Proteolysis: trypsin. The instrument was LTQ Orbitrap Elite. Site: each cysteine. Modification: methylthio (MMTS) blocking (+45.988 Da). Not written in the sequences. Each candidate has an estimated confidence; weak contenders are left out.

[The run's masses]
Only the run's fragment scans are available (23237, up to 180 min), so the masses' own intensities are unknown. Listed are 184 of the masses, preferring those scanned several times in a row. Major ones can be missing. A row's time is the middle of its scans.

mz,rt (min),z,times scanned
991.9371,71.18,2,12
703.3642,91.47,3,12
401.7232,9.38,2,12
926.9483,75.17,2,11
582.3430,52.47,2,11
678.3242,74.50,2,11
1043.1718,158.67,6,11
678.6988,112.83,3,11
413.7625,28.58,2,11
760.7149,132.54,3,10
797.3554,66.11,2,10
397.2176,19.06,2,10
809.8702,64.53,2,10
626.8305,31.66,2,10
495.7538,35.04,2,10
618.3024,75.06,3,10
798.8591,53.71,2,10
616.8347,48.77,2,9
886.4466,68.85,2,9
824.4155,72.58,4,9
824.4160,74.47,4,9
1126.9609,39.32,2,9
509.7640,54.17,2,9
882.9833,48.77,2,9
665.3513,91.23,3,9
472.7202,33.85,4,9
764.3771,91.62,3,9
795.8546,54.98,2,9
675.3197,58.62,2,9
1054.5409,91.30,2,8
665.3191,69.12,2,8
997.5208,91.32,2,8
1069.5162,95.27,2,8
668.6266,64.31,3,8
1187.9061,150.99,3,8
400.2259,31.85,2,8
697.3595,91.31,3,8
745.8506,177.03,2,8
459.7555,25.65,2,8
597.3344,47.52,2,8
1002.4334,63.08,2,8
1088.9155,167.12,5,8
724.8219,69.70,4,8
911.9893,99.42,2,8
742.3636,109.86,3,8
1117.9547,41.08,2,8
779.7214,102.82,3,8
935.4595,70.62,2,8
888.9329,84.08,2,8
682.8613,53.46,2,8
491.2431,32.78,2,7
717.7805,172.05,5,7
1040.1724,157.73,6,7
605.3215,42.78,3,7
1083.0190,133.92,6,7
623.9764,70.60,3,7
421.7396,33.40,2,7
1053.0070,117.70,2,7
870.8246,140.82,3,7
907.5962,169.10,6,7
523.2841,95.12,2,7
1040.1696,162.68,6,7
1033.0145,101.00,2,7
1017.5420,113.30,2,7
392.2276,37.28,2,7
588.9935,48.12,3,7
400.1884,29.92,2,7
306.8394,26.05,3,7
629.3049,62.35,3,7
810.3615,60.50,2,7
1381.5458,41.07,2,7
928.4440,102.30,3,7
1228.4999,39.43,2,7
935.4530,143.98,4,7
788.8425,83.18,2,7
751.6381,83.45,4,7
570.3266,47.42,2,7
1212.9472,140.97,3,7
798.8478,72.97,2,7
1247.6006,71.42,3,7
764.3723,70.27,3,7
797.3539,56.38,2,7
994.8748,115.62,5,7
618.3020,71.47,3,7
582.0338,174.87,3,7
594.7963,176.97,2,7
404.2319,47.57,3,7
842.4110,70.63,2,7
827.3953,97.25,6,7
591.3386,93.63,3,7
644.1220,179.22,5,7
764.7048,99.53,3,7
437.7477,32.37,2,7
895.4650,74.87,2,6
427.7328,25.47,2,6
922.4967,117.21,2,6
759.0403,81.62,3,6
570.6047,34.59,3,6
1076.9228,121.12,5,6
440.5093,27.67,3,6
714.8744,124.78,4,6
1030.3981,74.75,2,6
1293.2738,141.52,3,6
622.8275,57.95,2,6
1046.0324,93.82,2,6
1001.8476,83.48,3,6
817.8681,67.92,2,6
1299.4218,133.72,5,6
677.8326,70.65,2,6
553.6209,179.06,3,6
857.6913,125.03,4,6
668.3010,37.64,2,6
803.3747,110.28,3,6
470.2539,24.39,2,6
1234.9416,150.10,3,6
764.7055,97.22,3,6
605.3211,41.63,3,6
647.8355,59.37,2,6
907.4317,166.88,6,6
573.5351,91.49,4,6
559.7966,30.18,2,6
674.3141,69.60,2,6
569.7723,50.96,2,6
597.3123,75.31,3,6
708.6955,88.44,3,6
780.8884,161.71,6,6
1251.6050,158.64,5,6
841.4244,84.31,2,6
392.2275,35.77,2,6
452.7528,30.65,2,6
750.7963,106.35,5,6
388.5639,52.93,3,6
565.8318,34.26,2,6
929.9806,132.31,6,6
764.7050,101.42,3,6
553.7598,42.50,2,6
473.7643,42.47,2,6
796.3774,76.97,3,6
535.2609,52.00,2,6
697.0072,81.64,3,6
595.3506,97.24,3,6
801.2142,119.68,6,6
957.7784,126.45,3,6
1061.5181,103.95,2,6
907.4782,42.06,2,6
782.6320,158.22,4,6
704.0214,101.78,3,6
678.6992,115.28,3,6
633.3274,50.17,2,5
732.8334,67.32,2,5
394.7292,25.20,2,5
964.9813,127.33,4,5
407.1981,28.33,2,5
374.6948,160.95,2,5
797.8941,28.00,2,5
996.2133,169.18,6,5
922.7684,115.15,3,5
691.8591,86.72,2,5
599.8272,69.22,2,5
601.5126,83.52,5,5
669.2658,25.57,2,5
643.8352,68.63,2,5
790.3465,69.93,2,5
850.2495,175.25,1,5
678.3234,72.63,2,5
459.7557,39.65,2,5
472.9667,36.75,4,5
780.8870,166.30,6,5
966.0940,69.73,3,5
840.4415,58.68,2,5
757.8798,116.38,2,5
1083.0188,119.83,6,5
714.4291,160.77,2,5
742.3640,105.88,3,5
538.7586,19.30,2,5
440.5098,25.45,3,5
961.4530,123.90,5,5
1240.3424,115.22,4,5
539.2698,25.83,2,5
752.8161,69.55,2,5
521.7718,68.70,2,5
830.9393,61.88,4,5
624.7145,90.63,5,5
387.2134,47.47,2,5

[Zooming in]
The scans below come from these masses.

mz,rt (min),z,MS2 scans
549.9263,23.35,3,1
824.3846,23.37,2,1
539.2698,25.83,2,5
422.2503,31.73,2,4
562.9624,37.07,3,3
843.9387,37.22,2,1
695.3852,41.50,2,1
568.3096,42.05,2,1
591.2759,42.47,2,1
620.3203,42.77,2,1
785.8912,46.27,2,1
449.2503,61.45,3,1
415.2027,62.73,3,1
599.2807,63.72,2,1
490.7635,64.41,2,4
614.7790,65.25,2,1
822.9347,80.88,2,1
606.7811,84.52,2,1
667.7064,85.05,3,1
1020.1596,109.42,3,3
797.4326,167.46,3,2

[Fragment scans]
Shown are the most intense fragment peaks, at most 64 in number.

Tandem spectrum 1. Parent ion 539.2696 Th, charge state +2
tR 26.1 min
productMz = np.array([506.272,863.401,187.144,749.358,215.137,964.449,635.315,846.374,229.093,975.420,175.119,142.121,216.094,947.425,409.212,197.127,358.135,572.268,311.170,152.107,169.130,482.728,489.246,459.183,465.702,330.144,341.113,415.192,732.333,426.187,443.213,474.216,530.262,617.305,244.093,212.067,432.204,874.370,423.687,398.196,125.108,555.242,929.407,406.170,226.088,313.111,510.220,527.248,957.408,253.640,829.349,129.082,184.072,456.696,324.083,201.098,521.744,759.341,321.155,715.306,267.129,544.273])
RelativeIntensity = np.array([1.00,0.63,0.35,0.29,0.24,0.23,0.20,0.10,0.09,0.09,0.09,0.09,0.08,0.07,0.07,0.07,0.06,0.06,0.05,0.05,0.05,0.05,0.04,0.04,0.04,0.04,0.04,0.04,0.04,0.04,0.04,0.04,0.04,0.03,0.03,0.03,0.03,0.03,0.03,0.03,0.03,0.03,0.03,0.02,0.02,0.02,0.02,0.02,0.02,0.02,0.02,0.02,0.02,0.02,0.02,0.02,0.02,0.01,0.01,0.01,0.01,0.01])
Matched peaks: y(1)+ at 175.119 | y(4)+ at 506.272 | y(4)++ at 253.640 | y(5)+ at 635.315 | y(6)+ at 749.358 | y(7)+ at 863.401 | y(7)++ at 432.204 | y(8)+ at 964.449 | y(8)++ at 482.728 | b(2)+ at 215.137 | b(5)+ at 572.268 | y(2)-NH3+ at 321.155 | y(4)-NH3+ at 489.246 | y(5)-H2O+ at 617.305 | y(6)-NH3+ at 732.333 | y(7)-NH3+ at 846.374 | y(7)-NH3++ at 423.687 | y(8)-NH3+ at 947.425 | y(8)-NH3++ at 474.216 | b(2)-H2O+ at 197.127 | b(3)-H2O+ at 311.170 | b(5)-NH3+ at 555.242 | a(2)+ at 187.144 | a(5)+ at 544.273 | prec-H2O++ at 530.262 | int(NN-CO) at 201.098 | int(NN) at 229.093 | int(NE) at 244.093 | int(NNE) at 358.135 | int(TNNE) at 459.183
Possible identities:
#1 LTNNEPAYR 99%

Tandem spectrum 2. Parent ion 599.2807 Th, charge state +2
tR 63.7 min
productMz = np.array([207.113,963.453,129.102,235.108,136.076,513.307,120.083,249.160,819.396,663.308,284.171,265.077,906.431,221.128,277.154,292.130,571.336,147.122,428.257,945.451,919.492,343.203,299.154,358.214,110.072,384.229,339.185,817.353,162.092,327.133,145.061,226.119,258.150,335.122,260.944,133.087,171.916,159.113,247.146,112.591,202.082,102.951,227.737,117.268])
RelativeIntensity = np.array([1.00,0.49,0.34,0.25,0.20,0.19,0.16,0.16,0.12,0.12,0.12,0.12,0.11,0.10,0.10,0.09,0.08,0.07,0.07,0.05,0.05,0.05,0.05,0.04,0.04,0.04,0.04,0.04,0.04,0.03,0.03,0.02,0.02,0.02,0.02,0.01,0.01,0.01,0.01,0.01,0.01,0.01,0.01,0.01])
Matched peaks: y(2)+ at 284.171 | y(5)+ at 663.308 | y(7)+ at 819.396 | y(8)+ at 906.431 | y(9)+ at 963.453 | b(2)+ at 235.108 | b(3)+ at 292.130 | y(1)-H2O+ at 129.102 | y(9)-H2O+ at 945.451 | a(2)+ at 207.113 | int(GS) at 145.061 | int(GSG) at 202.082 | imm(H) at 110.072 | imm(F) at 120.083 | imm(Y) at 136.076
Possible identities:
#1 SFGSGVDTYHK 99%

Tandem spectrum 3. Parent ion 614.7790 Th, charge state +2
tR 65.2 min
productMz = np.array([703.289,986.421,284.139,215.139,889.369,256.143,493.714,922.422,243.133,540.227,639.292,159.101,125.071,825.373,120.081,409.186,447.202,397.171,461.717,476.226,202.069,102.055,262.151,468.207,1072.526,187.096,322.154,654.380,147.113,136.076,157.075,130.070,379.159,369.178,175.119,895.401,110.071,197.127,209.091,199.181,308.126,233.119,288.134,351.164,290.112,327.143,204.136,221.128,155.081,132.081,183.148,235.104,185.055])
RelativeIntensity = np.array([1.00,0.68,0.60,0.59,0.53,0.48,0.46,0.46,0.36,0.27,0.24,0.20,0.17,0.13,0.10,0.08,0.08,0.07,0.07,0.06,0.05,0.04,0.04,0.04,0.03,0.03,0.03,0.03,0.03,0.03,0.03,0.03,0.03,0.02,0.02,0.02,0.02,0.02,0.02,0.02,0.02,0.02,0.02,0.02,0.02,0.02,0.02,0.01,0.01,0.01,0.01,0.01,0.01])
Matched peaks: y(1)+ at 175.119 | y(2)+ at 262.151 | y(3)+ at 409.186 | y(4)+ at 540.227 | y(5)+ at 703.289 | y(6)+ at 889.369 | y(7)+ at 986.421 | y(7)++ at 493.714 | b(2)+ at 243.133 | y(4)-CH4SO+ at 476.226 | y(5)-CH4SO+ at 639.292 | y(6)-CH4SO+ at 825.373 | y(7)-CH4SO+ at 922.422 | y(7)-CH4SO++ at 461.717 | a(2)+ at 215.139 | int(PW-CO) at 256.143 | int(PW) at 284.139 | int(PWY) at 447.202 | imm(E) at 102.055 | imm(Y) at 136.076
Possible identities:
#1 LEPWYMM[Oxidation]SR 98%

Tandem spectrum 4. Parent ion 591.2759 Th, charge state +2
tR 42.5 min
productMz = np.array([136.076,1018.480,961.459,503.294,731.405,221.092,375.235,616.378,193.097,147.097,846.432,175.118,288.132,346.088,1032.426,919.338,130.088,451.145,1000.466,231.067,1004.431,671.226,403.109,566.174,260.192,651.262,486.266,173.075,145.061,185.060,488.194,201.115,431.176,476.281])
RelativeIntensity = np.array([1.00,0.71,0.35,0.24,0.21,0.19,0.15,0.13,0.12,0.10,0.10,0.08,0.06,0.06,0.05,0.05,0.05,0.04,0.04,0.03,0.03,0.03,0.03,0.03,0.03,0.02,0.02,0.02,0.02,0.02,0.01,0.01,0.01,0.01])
Matched peaks: y(1)+ at 175.118 | y(3)+ at 375.235 | y(4)+ at 503.294 | y(5)+ at 616.378 | y(6)+ at 731.405 | y(7)+ at 846.432 | y(8)+ at 961.459 | y(9)+ at 1018.480 | b(2)+ at 221.092 | b(4)+ at 451.145 | b(5)+ at 566.174 | y(4)-NH3+ at 486.266 | y(9)-H2O+ at 1000.466 | a(2)+ at 193.097 | int(N[Deamidated]DD) at 346.088 | int(GN[Deamidated]DD) at 403.109 | imm(Y) at 136.076
Possible identities:
#1 YGN[Deamidated]DDIQSIR 99%

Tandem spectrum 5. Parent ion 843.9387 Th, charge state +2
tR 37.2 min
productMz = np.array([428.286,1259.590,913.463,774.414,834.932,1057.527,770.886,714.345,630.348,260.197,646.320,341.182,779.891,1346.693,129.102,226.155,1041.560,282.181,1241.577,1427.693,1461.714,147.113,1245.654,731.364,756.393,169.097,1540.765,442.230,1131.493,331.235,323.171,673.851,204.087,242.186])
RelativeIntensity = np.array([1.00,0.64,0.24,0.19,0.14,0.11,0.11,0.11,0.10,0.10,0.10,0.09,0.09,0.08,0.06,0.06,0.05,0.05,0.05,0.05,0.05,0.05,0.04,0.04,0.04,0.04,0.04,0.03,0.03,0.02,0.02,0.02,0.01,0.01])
Matched peaks: y(1)+ at 147.113 | y(2)+ at 260.197 | y(3)+ at 331.235 | y(4)+ at 428.286 | y(6)+ at 630.348 | y(9)+ at 913.463 | y(10)+ at 1041.560 | y(12)+ at 1245.654 | y(13)+ at 1346.693 | y(13)++ at 673.851 | y(14)+ at 1461.714 | y(14)++ at 731.364 | y(15)++ at 779.891 | b(2)+ at 226.155 | b(3)+ at 341.182 | b(4)+ at 442.230 | b(6)+ at 646.320 | b(7)+ at 774.414 | b(10)+ at 1057.527 | b(12)+ at 1259.590 | b(14)++ at 714.345 | b(15)+ at 1540.765 | b(15)++ at 770.886 | y(1)-H2O+ at 129.102 | y(2)-H2O+ at 242.186 | b(3)-H2O+ at 323.171 | b(12)-H2O+ at 1241.577 | prec-H2O++ at 834.932 | int(PA) at 169.097 | int(PAI) at 282.181
Possible identities:
#1 KPDTGFKPADSDPAIK 99%

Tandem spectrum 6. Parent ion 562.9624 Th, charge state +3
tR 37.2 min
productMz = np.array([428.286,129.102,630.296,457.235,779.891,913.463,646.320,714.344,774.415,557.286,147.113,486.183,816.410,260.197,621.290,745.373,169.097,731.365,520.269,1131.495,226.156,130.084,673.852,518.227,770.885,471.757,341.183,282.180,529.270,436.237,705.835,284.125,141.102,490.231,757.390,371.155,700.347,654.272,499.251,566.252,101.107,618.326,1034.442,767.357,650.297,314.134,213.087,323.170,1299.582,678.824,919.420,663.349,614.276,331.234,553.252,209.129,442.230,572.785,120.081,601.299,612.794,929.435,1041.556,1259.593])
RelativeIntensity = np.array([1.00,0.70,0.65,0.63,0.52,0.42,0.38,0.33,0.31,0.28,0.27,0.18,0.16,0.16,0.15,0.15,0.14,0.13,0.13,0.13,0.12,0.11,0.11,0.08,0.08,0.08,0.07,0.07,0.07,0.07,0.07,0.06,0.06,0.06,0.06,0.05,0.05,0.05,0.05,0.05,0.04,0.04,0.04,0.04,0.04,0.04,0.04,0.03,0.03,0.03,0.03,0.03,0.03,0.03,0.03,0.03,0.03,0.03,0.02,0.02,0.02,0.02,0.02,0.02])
Same neutral mass as scan 5, in a different charge state and at about the same time. Recurring here: scan 5's y(2)+, y(3)+, y(4)+, y(9)+, y(10)+, y(13)++, y(14)++ and y(15)++.
Matched peaks: y(1)+ at 147.113 | y(2)+ at 260.197 | y(3)+ at 331.234 | y(4)+ at 428.286 | y(7)+ at 745.373 | y(8)+ at 816.410 | y(9)+ at 913.463 | y(9)++ at 457.235 | y(10)+ at 1041.556 | y(13)++ at 673.852 | y(14)++ at 731.365 | y(15)++ at 779.891 | b(2)+ at 226.156 | b(3)+ at 341.183 | b(4)+ at 442.230 | b(5)+ at 499.251 | b(6)+ at 646.320 | b(7)+ at 774.415 | b(8)++ at 436.237 | b(9)++ at 471.757 | b(10)++ at 529.270 | b(11)++ at 572.785 | b(12)+ at 1259.593 | b(12)++ at 630.296 | b(13)++ at 678.824 | b(14)++ at 714.344 | b(15)++ at 770.885 | y(1)-H2O+ at 129.102 | y(1)-NH3+ at 130.084 | b(2)-NH3+ at 209.129 | b(3)-H2O+ at 323.170 | b(7)-NH3+ at 757.390 | b(10)-H2O++ at 520.269 | b(12)-H2O++ at 621.290 | b(14)-NH3++ at 705.835 | a(1)+ at 101.107 | a(6)+ at 618.326 | prec-NH3+++ at 557.286 | int(PA-CO) at 141.102 | int(PA) at 169.097 | int(PD) at 213.087 | int(PAI) at 282.180 | int(PAD) at 284.125 | int(PDT) at 314.134 | int(PDTG) at 371.155 | int(PADSD) at 486.183 | int(PDTGF) at 518.227 | imm(F) at 120.081
Possible identities:
#1 KPDTGFKPADSDPAIK 99%

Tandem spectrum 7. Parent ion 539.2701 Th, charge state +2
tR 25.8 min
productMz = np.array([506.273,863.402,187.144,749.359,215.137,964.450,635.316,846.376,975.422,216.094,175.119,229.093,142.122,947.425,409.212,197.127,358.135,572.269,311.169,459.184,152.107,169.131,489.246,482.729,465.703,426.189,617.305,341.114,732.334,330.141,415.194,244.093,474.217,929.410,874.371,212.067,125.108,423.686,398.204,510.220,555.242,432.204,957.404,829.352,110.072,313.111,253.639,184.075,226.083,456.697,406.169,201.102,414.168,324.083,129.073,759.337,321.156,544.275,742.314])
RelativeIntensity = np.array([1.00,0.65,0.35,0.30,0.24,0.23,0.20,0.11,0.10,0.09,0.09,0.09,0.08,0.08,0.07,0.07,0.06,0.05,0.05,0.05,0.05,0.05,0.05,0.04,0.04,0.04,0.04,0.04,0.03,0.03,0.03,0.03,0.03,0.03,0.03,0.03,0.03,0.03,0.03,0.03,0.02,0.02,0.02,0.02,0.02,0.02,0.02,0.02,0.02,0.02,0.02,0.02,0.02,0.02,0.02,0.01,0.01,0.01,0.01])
Same precursor as scan 1 and at about the same time. Shared peaks include that scan's y(4)+, y(4)++, y(5)+, y(6)+, y(7)+, y(7)++, y(8)+ and y(8)++.
Matched peaks: y(1)+ at 175.119 | y(4)+ at 506.273 | y(4)++ at 253.639 | y(5)+ at 635.316 | y(6)+ at 749.359 | y(7)+ at 863.402 | y(7)++ at 432.204 | y(8)+ at 964.450 | y(8)++ at 482.729 | b(2)+ at 215.137 | b(5)+ at 572.269 | y(2)-NH3+ at 321.156 | y(4)-NH3+ at 489.246 | y(5)-H2O+ at 617.305 | y(6)-NH3+ at 732.334 | y(7)-NH3+ at 846.376 | y(8)-NH3+ at 947.425 | y(8)-NH3++ at 474.217 | b(2)-H2O+ at 197.127 | b(3)-H2O+ at 311.169 | b(5)-NH3+ at 555.242 | a(2)+ at 187.144 | a(5)+ at 544.275 | int(NE-H2O) at 226.083 | int(NN) at 229.093 | int(NE) at 244.093 | int(TNN) at 330.141 | int(NNE) at 358.135 | int(TNNE) at 459.184
Possible identities:
#1 LTNNEPAYR 99%

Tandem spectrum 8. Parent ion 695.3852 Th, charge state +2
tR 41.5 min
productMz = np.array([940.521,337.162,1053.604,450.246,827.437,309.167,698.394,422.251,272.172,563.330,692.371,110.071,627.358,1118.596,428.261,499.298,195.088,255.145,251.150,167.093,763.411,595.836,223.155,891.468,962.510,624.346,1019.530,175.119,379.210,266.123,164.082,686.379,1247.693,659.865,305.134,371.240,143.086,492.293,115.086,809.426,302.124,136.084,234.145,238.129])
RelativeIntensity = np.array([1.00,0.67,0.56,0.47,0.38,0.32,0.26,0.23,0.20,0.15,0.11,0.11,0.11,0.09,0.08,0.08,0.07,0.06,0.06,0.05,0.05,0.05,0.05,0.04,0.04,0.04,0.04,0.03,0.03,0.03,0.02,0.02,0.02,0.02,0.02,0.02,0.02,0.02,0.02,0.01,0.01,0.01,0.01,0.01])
Matched peaks: y(1)+ at 175.119 | y(2)+ at 272.172 | y(3)+ at 371.240 | y(4)+ at 428.261 | y(5)+ at 499.298 | y(6)+ at 627.358 | y(7)+ at 698.394 | y(8)+ at 827.437 | y(9)+ at 940.521 | y(10)+ at 1053.604 | y(11)++ at 595.836 | y(12)+ at 1247.693 | y(12)++ at 624.346 | y(13)++ at 659.865 | b(4)+ at 337.162 | b(5)+ at 450.246 | b(6)+ at 563.330 | b(7)+ at 692.371 | b(8)+ at 763.411 | b(9)+ at 891.468 | b(10)+ at 962.510 | b(11)+ at 1019.530 | b(12)+ at 1118.596 | y(2)-NH3+ at 255.145 | y(8)-H2O+ at 809.426 | a(2)+ at 115.086 | a(4)+ at 309.167 | a(5)+ at 422.251 | prec-H2O++ at 686.379 | int(GH-CO) at 167.093 | int(GH) at 195.088 | int(HI-CO) at 223.155 | int(HI) at 251.150 | int(AGH) at 266.123 | int(AGHI) at 379.210 | imm(H) at 110.071
Possible identities:
#1 AAGHILEAQAGVPR 99%

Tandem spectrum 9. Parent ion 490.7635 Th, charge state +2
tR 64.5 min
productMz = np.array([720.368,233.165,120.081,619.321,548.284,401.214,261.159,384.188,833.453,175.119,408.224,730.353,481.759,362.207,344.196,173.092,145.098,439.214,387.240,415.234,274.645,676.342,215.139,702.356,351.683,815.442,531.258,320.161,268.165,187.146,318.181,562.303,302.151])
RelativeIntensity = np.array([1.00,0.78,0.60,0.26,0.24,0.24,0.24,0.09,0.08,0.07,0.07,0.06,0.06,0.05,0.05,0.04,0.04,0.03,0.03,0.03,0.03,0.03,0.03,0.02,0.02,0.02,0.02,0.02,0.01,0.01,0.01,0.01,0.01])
Matched peaks: y(1)+ at 175.119 | y(3)+ at 401.214 | y(4)+ at 548.284 | y(4)++ at 274.645 | y(5)+ at 619.321 | y(6)+ at 720.368 | y(7)+ at 833.453 | b(2)+ at 261.159 | b(3)+ at 362.207 | y(3)-NH3+ at 384.188 | y(4)-NH3+ at 531.258 | y(6)-H2O+ at 702.356 | y(6)-H2O++ at 351.683 | y(7)-H2O+ at 815.442 | y(7)-H2O++ at 408.224 | b(3)-H2O+ at 344.196 | b(4)-H2O+ at 415.234 | b(5)-H2O+ at 562.303 | a(2)+ at 233.165 | prec-H2O++ at 481.759 | int(TA-CO) at 145.098 | int(TA) at 173.092 | int(LT-CO) at 187.146 | int(LT) at 215.139 | int(TAF-H2O) at 302.151 | int(TAF) at 320.161 | imm(F) at 120.081
Possible identities:
#1 FLTAFPER 99%

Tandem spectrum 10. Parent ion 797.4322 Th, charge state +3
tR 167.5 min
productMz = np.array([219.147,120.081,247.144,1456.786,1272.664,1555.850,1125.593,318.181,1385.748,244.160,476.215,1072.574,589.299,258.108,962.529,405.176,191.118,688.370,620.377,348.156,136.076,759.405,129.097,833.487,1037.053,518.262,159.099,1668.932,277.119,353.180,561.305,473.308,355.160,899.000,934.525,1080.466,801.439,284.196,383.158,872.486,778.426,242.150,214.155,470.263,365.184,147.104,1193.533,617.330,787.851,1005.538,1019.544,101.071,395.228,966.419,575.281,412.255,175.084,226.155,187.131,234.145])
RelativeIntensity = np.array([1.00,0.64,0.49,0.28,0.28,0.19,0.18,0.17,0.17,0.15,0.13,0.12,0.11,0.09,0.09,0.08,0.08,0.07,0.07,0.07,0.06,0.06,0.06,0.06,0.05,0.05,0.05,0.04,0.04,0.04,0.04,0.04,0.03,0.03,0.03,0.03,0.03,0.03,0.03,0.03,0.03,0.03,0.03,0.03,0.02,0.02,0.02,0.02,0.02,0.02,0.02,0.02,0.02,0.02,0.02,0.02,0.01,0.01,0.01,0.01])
Matched peaks: y(4)+ at 473.308 | y(5)+ at 620.377 | y(7)+ at 833.487 | y(8)+ at 962.529 | y(9)+ at 1125.593 | y(10)+ at 1272.664 | y(11)+ at 1385.748 | y(12)+ at 1456.786 | y(13)+ at 1555.850 | y(13)++ at 778.426 | y(14)+ at 1668.932 | y(15)++ at 899.000 | y(17)++ at 1037.053 | y(18)++ at 1072.574 | b(2)+ at 247.144 | b(3)+ at 318.181 | b(9)+ at 1005.538 | y(2)-H2O+ at 226.155 | a(2)+ at 219.147 | int(QI-CO) at 214.155 | int(QI) at 242.150 | int(EQ) at 258.108 | int(FE) at 277.119 | int(IVA) at 284.196 | int(AFE) at 348.156 | int(FEQ) at 405.176 | int(QIVA) at 412.255 | int(EQIV) at 470.263 | int(AFEQ) at 476.215 | int(FEQI) at 518.262 | imm(Q) at 101.071 | imm(F) at 120.081 | imm(Y) at 136.076
Possible identities:
#1 FVAFEQIVALFYENVFTKPK 99%

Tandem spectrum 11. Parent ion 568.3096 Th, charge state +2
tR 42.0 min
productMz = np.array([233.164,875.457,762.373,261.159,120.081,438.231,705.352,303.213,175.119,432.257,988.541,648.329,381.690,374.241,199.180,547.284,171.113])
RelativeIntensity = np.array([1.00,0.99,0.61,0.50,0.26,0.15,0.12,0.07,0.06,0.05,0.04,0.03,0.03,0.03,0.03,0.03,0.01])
Matched peaks: y(1)+ at 175.119 | y(2)+ at 303.213 | y(3)+ at 432.257 | y(4)+ at 547.284 | y(5)+ at 648.329 | y(6)+ at 705.352 | y(7)+ at 762.373 | y(7)++ at 381.690 | y(8)+ at 875.457 | y(8)++ at 438.231 | y(9)+ at 988.541 | b(2)+ at 261.159 | b(3)+ at 374.241 | a(2)+ at 233.164 | int(LG) at 171.113 | imm(F) at 120.081
Possible identities:
#1 FILGGTDEKR 99%

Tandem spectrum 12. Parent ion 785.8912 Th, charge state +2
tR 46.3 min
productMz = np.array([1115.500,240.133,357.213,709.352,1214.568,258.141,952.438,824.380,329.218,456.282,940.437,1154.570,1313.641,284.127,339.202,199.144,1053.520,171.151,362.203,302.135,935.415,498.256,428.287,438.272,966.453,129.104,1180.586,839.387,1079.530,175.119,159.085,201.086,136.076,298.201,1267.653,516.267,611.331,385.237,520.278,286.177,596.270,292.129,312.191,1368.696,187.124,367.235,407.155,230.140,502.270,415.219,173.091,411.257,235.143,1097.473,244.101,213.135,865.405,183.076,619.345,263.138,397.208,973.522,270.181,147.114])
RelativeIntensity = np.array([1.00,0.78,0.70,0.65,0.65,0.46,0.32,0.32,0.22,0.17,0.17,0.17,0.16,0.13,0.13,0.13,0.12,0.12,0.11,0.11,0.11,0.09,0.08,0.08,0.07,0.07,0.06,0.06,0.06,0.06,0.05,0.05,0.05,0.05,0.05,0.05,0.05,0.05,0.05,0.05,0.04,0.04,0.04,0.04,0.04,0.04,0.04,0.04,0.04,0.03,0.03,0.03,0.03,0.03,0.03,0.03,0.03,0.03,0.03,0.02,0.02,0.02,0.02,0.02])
Matched peaks: y(1)+ at 147.114 | y(4)+ at 362.203 | y(7)+ at 709.352 | y(8)+ at 824.380 | y(9)+ at 952.438 | y(10)+ at 1115.500 | y(11)+ at 1214.568 | y(12)+ at 1313.641 | b(4)+ at 357.213 | b(5)+ at 456.282 | b(6)+ at 619.345 | y(1)-H2O+ at 129.104 | y(9)-NH3+ at 935.415 | b(3)-H2O+ at 240.133 | b(4)-H2O+ at 339.202 | b(5)-H2O+ at 438.272 | a(4)+ at 329.218 | a(5)+ at 428.287 | int(VV-CO) at 171.151 | int(VV) at 199.144 | int(VY-CO) at 235.143 | int(VY) at 263.138 | int(SVV) at 286.177 | int(YQ) at 292.129 | int(YQD) at 407.155 | imm(Y) at 136.076
Possible identities:
#1 ASVVVYQDPSYSGAK 99%

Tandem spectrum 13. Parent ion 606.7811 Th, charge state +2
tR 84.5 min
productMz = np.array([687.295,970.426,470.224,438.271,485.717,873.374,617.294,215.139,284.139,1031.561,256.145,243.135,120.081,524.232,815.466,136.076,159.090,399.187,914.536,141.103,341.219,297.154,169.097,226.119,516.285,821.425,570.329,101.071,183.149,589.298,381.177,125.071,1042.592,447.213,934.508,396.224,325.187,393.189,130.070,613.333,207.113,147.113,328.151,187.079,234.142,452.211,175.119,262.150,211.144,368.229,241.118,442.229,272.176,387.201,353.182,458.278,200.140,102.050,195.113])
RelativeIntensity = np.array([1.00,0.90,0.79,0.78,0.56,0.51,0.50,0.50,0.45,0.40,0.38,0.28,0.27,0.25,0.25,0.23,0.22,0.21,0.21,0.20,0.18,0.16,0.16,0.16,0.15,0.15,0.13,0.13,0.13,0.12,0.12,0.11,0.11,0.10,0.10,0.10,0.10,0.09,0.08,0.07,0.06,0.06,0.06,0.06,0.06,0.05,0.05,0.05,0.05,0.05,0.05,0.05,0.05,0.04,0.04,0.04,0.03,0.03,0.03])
Compared with scan 3, this peptide measures about 16.00 Da lighter. The peaks in common include scan 3's b(2)+, y(1)+ and y(2)+. Shifted by that mass: that scan's y(3)+ to 393.189, y(4)+ to 524.232, y(5)+ to 687.295, y(6)+ to 873.374, y(7)+ to 970.426.
Matched peaks: y(1)+ at 175.119 | y(2)+ at 262.150 | y(3)+ at 393.189 | y(4)+ at 524.232 | y(5)+ at 687.295 | y(6)+ at 873.374 | y(7)+ at 970.426 | y(7)++ at 485.717 | b(2)+ at 243.135 | a(2)+ at 215.139 | imm(Y) at 136.076 | imm(W) at 159.090
Possible identities:
#1 LEPWYMMSR 99%

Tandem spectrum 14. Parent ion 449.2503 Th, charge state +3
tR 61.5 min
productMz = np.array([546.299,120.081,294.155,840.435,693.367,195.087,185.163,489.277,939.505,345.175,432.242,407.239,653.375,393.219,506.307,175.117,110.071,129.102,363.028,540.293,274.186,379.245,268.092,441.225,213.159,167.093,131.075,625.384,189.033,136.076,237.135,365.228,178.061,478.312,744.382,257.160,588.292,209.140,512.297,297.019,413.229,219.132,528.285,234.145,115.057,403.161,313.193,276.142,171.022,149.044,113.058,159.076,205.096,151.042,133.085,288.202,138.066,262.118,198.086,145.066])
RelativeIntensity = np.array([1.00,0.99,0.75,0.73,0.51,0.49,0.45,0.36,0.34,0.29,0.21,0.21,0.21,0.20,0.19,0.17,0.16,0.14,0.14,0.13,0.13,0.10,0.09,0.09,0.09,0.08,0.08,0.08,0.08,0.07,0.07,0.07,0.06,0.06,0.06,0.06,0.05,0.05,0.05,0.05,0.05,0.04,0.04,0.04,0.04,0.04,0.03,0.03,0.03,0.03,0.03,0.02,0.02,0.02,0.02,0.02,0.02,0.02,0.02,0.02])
Matched peaks: y(1)+ at 175.117 | y(2)+ at 274.186 | y(5)+ at 489.277 | y(6)+ at 546.299 | y(7)+ at 693.367 | y(8)+ at 840.435 | y(9)+ at 939.505 | b(2)+ at 213.159 | b(4)+ at 407.239 | b(5)+ at 506.307 | b(6)+ at 653.375 | y(2)-NH3+ at 257.160 | y(6)-H2O+ at 528.285 | a(2)+ at 185.163 | a(4)+ at 379.245 | a(5)+ at 478.312 | a(6)+ at 625.384 | int(SA) at 159.076 | int(GH-CO) at 167.093 | int(GH) at 195.087 | int(FG) at 205.096 | int(HV-CO) at 209.140 | int(HV) at 237.135 | int(FGG) at 262.118 | int(VGH) at 294.155 | int(GHVF) at 441.225 | imm(H) at 110.071 | imm(F) at 120.081
Possible identities:
#1 IVGHVFFGGSAVR 99%

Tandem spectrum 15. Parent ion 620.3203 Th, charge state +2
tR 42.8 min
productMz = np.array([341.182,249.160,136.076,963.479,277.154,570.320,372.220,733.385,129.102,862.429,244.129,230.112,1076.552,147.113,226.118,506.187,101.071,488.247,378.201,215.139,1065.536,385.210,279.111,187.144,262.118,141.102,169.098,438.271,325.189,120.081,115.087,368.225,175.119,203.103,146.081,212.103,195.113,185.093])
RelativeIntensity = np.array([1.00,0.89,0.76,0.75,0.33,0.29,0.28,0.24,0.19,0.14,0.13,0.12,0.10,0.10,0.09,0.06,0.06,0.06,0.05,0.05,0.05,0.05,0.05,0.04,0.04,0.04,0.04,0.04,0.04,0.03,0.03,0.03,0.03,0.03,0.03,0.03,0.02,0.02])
Matched peaks: y(1)+ at 147.113 | y(3)+ at 372.220 | y(5)+ at 570.320 | y(6)+ at 733.385 | y(7)+ at 862.429 | y(8)+ at 963.479 | y(9)+ at 1076.552 | b(2)+ at 277.154 | b(3)+ at 378.201 | y(1)-H2O+ at 129.102 | a(2)+ at 249.160 | int(LT-CO) at 187.144 | int(LT) at 215.139 | int(PQ) at 226.118 | imm(Q) at 101.071 | imm(Y) at 136.076
Possible identities:
#1 YLTQ[Deamidated]YPTPQK 90%

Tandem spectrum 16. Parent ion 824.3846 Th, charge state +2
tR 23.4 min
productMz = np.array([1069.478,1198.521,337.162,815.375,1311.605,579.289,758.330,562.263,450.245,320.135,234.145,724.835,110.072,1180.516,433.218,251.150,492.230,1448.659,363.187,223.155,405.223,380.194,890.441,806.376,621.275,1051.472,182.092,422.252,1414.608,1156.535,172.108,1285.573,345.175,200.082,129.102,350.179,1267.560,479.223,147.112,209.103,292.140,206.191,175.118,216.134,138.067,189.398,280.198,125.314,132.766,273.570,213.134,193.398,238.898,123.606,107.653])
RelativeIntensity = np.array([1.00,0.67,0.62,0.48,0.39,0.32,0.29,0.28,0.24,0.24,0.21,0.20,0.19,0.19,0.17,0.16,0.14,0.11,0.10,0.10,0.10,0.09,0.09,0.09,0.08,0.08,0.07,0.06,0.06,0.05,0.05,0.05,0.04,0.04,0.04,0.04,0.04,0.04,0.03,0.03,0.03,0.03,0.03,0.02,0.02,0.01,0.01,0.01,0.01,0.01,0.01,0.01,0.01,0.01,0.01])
Matched peaks: y(1)+ at 147.112 | y(2)+ at 234.145 | y(3)+ at 363.187 | y(4)+ at 492.230 | y(5)+ at 621.275 | y(6)+ at 758.330 | y(9)+ at 1069.478 | y(10)+ at 1198.521 | y(11)+ at 1311.605 | y(12)+ at 1448.659 | y(12)++ at 724.835 | b(3)+ at 337.162 | b(4)+ at 450.245 | b(5)+ at 579.289 | b(8)+ at 890.441 | b(10)+ at 1156.535 | b(11)+ at 1285.573 | y(1)-H2O+ at 129.102 | y(2)-H2O+ at 216.134 | y(3)-H2O+ at 345.175 | y(9)-H2O+ at 1051.472 | y(10)-H2O+ at 1180.516 | b(2)-H2O+ at 182.092 | b(3)-NH3+ at 320.135 | b(4)-NH3+ at 433.218 | b(5)-NH3+ at 562.263 | b(11)-H2O+ at 1267.560 | a(2)+ at 172.108 | a(4)+ at 422.252 | prec-H2O++ at 815.375 | int(AH) at 209.103 | int(HI-CO) at 223.155 | int(HI) at 251.150 | int(HIE) at 380.194 | imm(H) at 110.072
Possible identities:
#1 QAHIEPVDHEEESK 99%

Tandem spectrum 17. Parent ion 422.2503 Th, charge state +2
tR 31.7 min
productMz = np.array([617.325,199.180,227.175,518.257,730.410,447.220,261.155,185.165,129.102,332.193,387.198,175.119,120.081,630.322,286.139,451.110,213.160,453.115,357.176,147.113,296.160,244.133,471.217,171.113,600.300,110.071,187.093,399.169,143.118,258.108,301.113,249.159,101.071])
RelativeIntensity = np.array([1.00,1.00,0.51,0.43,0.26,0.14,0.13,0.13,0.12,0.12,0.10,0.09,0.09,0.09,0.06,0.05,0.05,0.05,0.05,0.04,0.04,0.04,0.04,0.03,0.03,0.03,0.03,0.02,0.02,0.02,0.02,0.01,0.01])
Matched peaks: y(1)+ at 147.113 | y(2)+ at 261.155 | y(3)+ at 332.193 | y(4)+ at 447.220 | y(5)+ at 518.257 | y(6)+ at 617.325 | y(7)+ at 730.410 | b(2)+ at 227.175 | y(1)-H2O+ at 129.102 | y(6)-NH3+ at 600.300 | a(2)+ at 199.180 | int(VA-CO) at 143.118 | int(VA) at 171.113 | int(LV-CO) at 185.165 | int(LV) at 213.160 | int(ADA) at 258.108 | int(VAD) at 286.139 | int(DAN) at 301.113 | int(VADA) at 357.176
Possible identities:
#1 LLVADANK 99%

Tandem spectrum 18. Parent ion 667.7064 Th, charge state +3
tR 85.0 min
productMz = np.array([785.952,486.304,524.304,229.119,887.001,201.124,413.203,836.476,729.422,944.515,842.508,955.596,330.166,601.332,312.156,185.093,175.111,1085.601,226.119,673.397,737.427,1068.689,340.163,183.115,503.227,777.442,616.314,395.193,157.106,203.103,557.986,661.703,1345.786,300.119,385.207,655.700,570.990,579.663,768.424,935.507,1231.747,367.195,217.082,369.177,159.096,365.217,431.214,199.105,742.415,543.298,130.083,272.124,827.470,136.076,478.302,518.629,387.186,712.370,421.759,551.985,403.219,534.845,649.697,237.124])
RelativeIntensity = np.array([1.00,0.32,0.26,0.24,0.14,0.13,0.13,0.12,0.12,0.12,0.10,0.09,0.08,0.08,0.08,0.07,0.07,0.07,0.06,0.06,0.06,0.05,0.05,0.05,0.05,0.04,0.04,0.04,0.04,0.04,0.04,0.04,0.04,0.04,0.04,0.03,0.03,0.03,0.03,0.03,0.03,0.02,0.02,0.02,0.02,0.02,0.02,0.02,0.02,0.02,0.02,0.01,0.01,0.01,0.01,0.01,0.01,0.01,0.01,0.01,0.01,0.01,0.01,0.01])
Matched peaks: y(4)+ at 486.304 | y(5)+ at 601.332 | y(6)+ at 729.422 | y(6)++ at 365.217 | y(7)+ at 842.508 | y(7)++ at 421.759 | y(8)+ at 955.596 | y(8)++ at 478.302 | y(9)+ at 1068.689 | y(9)++ at 534.845 | y(10)+ at 1231.747 | y(11)+ at 1345.786 | y(11)++ at 673.397 | y(12)++ at 737.427 | y(13)++ at 785.952 | y(14)++ at 836.476 | y(14)+++ at 557.986 | y(15)++ at 887.001 | y(16)++ at 944.515 | b(2)+ at 229.119 | b(3)+ at 330.166 | b(4)+ at 431.214 | y(13)-NH3++ at 777.442 | y(14)-H2O++ at 827.470 | y(16)-H2O++ at 935.507 | b(3)-H2O+ at 312.156 | b(4)-H2O+ at 413.203 | a(2)+ at 201.124 | a(4)+ at 403.219 | prec-H2O+++ at 661.703 | int(TT-H2O) at 185.093 | int(TT) at 203.103 | int(DT) at 217.082 | int(PQ) at 226.119 | int(PQN) at 340.163 | int(PQNY) at 503.227 | int(PQNYL) at 616.314 | imm(Y) at 136.076
Possible identities:
#1 LDTTPQNYLLIKDPITR 50%
#2 LDTTPQNYILIKDPITR 50%

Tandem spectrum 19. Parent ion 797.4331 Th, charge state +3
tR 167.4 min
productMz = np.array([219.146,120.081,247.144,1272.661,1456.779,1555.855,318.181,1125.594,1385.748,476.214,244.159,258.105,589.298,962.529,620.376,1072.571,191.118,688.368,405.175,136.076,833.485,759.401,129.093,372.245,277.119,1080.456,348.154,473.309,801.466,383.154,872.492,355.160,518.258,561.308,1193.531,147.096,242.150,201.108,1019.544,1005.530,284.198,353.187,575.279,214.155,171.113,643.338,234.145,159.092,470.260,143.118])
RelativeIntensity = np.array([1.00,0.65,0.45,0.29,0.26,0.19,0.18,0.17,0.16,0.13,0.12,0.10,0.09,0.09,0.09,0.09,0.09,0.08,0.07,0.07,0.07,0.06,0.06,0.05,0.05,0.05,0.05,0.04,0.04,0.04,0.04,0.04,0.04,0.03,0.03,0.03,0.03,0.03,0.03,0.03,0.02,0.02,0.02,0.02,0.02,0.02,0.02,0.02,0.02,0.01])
The same precursor as scan 10 and at about the same time. Shared peaks include scan 10's y(7)+, y(8)+, y(9)+, y(10)+, y(11)+, y(12)+, y(13)+ and y(18)++.
Matched peaks: y(4)+ at 473.309 | y(5)+ at 620.376 | y(7)+ at 833.485 | y(8)+ at 962.529 | y(9)+ at 1125.594 | y(10)+ at 1272.661 | y(11)+ at 1385.748 | y(12)+ at 1456.779 | y(13)+ at 1555.855 | y(18)++ at 1072.571 | b(2)+ at 247.144 | b(3)+ at 318.181 | b(9)+ at 1005.530 | a(2)+ at 219.146 | int(VA-CO) at 143.118 | int(VA) at 171.113 | int(QI-CO) at 214.155 | int(QI) at 242.150 | int(FE) at 277.119 | int(IVA) at 284.198 | int(AFE) at 348.154 | int(FEQ) at 405.175 | int(EQIV) at 470.260 | int(AFEQ) at 476.214 | int(FEQI) at 518.258 | imm(F) at 120.081 | imm(Y) at 136.076
Possible identities:
#1 FVAFEQIVALFYENVFTKPK 99%

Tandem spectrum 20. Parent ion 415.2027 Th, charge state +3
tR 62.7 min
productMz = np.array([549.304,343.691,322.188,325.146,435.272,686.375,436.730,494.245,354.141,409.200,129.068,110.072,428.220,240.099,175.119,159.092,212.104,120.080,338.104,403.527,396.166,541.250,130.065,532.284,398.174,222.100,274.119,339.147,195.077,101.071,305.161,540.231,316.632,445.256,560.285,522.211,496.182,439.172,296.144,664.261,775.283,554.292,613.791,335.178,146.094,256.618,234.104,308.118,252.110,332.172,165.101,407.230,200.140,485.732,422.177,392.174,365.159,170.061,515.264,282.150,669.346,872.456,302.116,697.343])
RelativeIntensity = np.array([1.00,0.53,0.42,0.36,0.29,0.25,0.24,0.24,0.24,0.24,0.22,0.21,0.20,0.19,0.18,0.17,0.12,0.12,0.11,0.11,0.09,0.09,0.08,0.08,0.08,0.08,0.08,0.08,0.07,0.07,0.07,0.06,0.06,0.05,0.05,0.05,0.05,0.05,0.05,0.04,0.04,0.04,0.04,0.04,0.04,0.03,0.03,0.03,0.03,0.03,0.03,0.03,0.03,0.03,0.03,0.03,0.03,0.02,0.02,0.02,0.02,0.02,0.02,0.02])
Matched peaks: y(1)+ at 175.119 | y(2)+ at 322.188 | y(3)+ at 435.272 | y(5)+ at 686.375 | y(5)++ at 343.691 | y(6)+ at 872.456 | y(6)++ at 436.730 | y(7)++ at 494.245 | y(2)-NH3+ at 305.161 | y(4)-NH3+ at 532.284 | y(5)-NH3+ at 669.346 | y(5)-NH3++ at 335.178 | y(6)-NH3++ at 428.220 | y(7)-NH3++ at 485.732 | b(2)-NH3+ at 240.099 | b(3)-H2O+ at 354.141 | b(5)-H2O++ at 339.147 | b(6)-H2O++ at 396.166 | a(1)+ at 101.071 | prec-H2O+++ at 409.200 | int(HN) at 252.110 | int(DW-CO) at 274.119 | int(DW) at 302.116 | int(DWH) at 439.172 | imm(H) at 110.072 | imm(F) at 120.080 | imm(W) at 159.092
Possible identities:
#1 QQDWHNIFR 99%

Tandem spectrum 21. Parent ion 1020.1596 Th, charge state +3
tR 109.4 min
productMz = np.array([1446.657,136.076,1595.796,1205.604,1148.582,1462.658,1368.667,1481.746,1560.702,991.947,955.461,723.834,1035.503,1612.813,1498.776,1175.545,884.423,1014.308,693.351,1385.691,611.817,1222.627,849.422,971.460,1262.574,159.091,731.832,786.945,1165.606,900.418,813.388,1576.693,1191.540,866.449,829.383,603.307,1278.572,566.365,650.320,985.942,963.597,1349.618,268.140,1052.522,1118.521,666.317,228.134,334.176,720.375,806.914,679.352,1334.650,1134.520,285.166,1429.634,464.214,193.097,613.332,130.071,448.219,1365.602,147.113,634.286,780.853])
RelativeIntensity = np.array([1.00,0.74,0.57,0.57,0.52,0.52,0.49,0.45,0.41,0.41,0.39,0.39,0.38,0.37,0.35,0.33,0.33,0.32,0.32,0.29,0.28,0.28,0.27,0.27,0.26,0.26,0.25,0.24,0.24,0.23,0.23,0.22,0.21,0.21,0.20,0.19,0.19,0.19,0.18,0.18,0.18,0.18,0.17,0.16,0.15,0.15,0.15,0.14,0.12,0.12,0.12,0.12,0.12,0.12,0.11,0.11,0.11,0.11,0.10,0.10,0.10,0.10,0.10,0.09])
Matched peaks: no assignments
Possible identities: unassigned

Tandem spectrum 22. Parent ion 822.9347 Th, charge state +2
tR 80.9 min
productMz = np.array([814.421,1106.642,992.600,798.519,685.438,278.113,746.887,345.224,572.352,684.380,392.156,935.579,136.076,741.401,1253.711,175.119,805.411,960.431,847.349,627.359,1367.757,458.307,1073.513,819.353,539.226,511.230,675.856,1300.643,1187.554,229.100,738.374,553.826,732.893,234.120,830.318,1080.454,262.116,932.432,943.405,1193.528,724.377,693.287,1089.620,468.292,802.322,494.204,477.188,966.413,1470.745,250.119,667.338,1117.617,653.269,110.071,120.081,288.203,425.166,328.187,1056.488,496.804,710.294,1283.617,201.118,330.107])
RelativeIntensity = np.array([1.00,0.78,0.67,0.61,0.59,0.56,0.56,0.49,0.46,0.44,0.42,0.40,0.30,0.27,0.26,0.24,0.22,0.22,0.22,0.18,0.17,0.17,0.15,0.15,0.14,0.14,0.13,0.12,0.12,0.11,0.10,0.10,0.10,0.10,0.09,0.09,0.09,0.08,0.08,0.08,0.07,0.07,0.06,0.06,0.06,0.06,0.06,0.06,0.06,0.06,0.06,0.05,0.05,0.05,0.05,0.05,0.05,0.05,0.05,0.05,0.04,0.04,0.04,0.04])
Matched peaks: y(1)+ at 175.119 | y(2)+ at 288.203 | y(3)+ at 345.224 | y(4)+ at 458.307 | y(5)+ at 572.352 | y(6)+ at 685.438 | y(7)+ at 798.519 | y(8)+ at 935.579 | y(8)++ at 468.292 | y(9)+ at 992.600 | y(9)++ at 496.804 | y(10)+ at 1106.642 | y(10)++ at 553.826 | y(11)+ at 1253.711 | y(11)++ at 627.359 | y(12)+ at 1367.757 | y(12)++ at 684.380 | y(13)++ at 741.401 | b(2)+ at 278.113 | b(3)+ at 392.156 | b(4)+ at 539.226 | b(5)+ at 653.269 | b(6)+ at 710.294 | b(7)+ at 847.349 | b(8)+ at 960.431 | b(9)+ at 1073.513 | b(10)+ at 1187.554 | b(11)+ at 1300.643 | b(13)+ at 1470.745 | y(10)-NH3+ at 1089.620 | y(13)-NH3++ at 732.893 | b(7)-NH3+ at 830.318 | b(8)-NH3+ at 943.405 | b(9)-NH3+ at 1056.488 | b(11)-NH3+ at 1283.617 | a(2)+ at 250.119 | a(4)+ at 511.230 | a(7)+ at 819.353 | a(8)+ at 932.432 | prec-NH3++ at 814.421 | imm(H) at 110.071 | imm(F) at 120.081 | imm(Y) at 136.076
Possible identities:
#1 YNNFNGHLLNIGLR 99%

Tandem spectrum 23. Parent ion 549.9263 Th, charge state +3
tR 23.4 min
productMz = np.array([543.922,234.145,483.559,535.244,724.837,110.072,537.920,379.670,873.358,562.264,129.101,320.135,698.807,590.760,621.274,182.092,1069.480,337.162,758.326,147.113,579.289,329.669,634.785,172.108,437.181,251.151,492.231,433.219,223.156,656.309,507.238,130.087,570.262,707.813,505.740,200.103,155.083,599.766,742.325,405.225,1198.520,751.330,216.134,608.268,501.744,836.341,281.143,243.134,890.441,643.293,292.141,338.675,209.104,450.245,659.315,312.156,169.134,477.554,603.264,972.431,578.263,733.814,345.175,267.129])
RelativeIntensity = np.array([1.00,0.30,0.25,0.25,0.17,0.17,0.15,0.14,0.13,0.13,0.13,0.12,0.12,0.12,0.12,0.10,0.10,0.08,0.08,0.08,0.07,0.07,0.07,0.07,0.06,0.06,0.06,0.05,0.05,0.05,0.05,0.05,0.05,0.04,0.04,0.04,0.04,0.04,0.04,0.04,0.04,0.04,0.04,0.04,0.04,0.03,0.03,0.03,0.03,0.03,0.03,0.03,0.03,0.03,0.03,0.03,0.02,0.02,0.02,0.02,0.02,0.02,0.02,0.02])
The same neutral mass as scan 16, in a different charge state and at about the same time. Recurring here: scan 16's y(1)+, y(2)+, y(4)+, y(5)+, y(6)+, y(9)+, y(10)+ and y(12)++.
Matched peaks: y(1)+ at 147.113 | y(2)+ at 234.145 | y(4)+ at 492.231 | y(5)+ at 621.274 | y(6)+ at 758.326 | y(6)++ at 379.670 | y(7)+ at 873.358 | y(7)++ at 437.181 | y(8)+ at 972.431 | y(9)+ at 1069.480 | y(9)++ at 535.244 | y(10)+ at 1198.520 | y(10)++ at 599.766 | y(11)++ at 656.309 | y(12)++ at 724.837 | y(12)+++ at 483.559 | y(13)+++ at 507.238 | b(2)+ at 200.103 | b(3)+ at 337.162 | b(4)+ at 450.245 | b(5)+ at 579.289 | b(6)++ at 338.675 | b(8)+ at 890.441 | b(11)++ at 643.293 | b(12)++ at 707.813 | b(13)++ at 751.330 | y(1)-H2O+ at 129.101 | y(1)-NH3+ at 130.087 | y(2)-H2O+ at 216.134 | y(3)-H2O+ at 345.175 | y(5)-H2O+ at 603.264 | y(10)-H2O++ at 590.760 | b(2)-H2O+ at 182.092 | b(3)-NH3+ at 320.135 | b(4)-NH3+ at 433.219 | b(5)-NH3+ at 562.264 | b(5)-H2O++ at 281.143 | b(6)-NH3+ at 659.315 | b(6)-H2O++ at 329.669 | b(9)-NH3++ at 505.740 | b(10)-NH3++ at 570.262 | b(11)-NH3++ at 634.785 | b(12)-H2O++ at 698.807 | b(13)-H2O++ at 742.325 | a(2)+ at 172.108 | prec-H2O+++ at 543.922 | int(AH) at 209.104 | int(HI-CO) at 223.156 | int(IE) at 243.134 | int(HI) at 251.151 | int(PVD) at 312.156 | imm(H) at 110.072
Possible identities:
#1 QAHIEPVDHEEESK 99%

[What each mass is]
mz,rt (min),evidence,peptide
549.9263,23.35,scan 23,QAHIEPVDHEEESK
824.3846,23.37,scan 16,QAHIEPVDHEEESK
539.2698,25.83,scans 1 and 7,LTNNEPAYR
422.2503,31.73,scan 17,LLVADANK
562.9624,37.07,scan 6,KPDTGFKPADSDPAIK
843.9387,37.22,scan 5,KPDTGFKPADSDPAIK
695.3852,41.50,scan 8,AAGHILEAQAGVPR
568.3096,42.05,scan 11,FILGGTDEKR
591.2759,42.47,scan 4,YGN[Deamidated]DDIQSIR
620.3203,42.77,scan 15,YLTQ[Deamidated]YPTPQK
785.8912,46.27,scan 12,ASVVVYQDPSYSGAK
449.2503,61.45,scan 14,IVGHVFFGGSAVR
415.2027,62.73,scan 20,QQDWHNIFR
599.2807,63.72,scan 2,SFGSGVDTYHK
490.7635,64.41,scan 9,FLTAFPER
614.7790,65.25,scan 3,LEPWYMM[Oxidation]SR
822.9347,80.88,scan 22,YNNFNGHLLNIGLR
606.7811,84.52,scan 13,LEPWYMMSR
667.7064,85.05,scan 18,LDTTPQNYLLIKDPITR (I or L uncertain)
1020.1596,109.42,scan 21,unknown
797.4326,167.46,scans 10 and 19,FVAFEQIVALFYENVFTKPK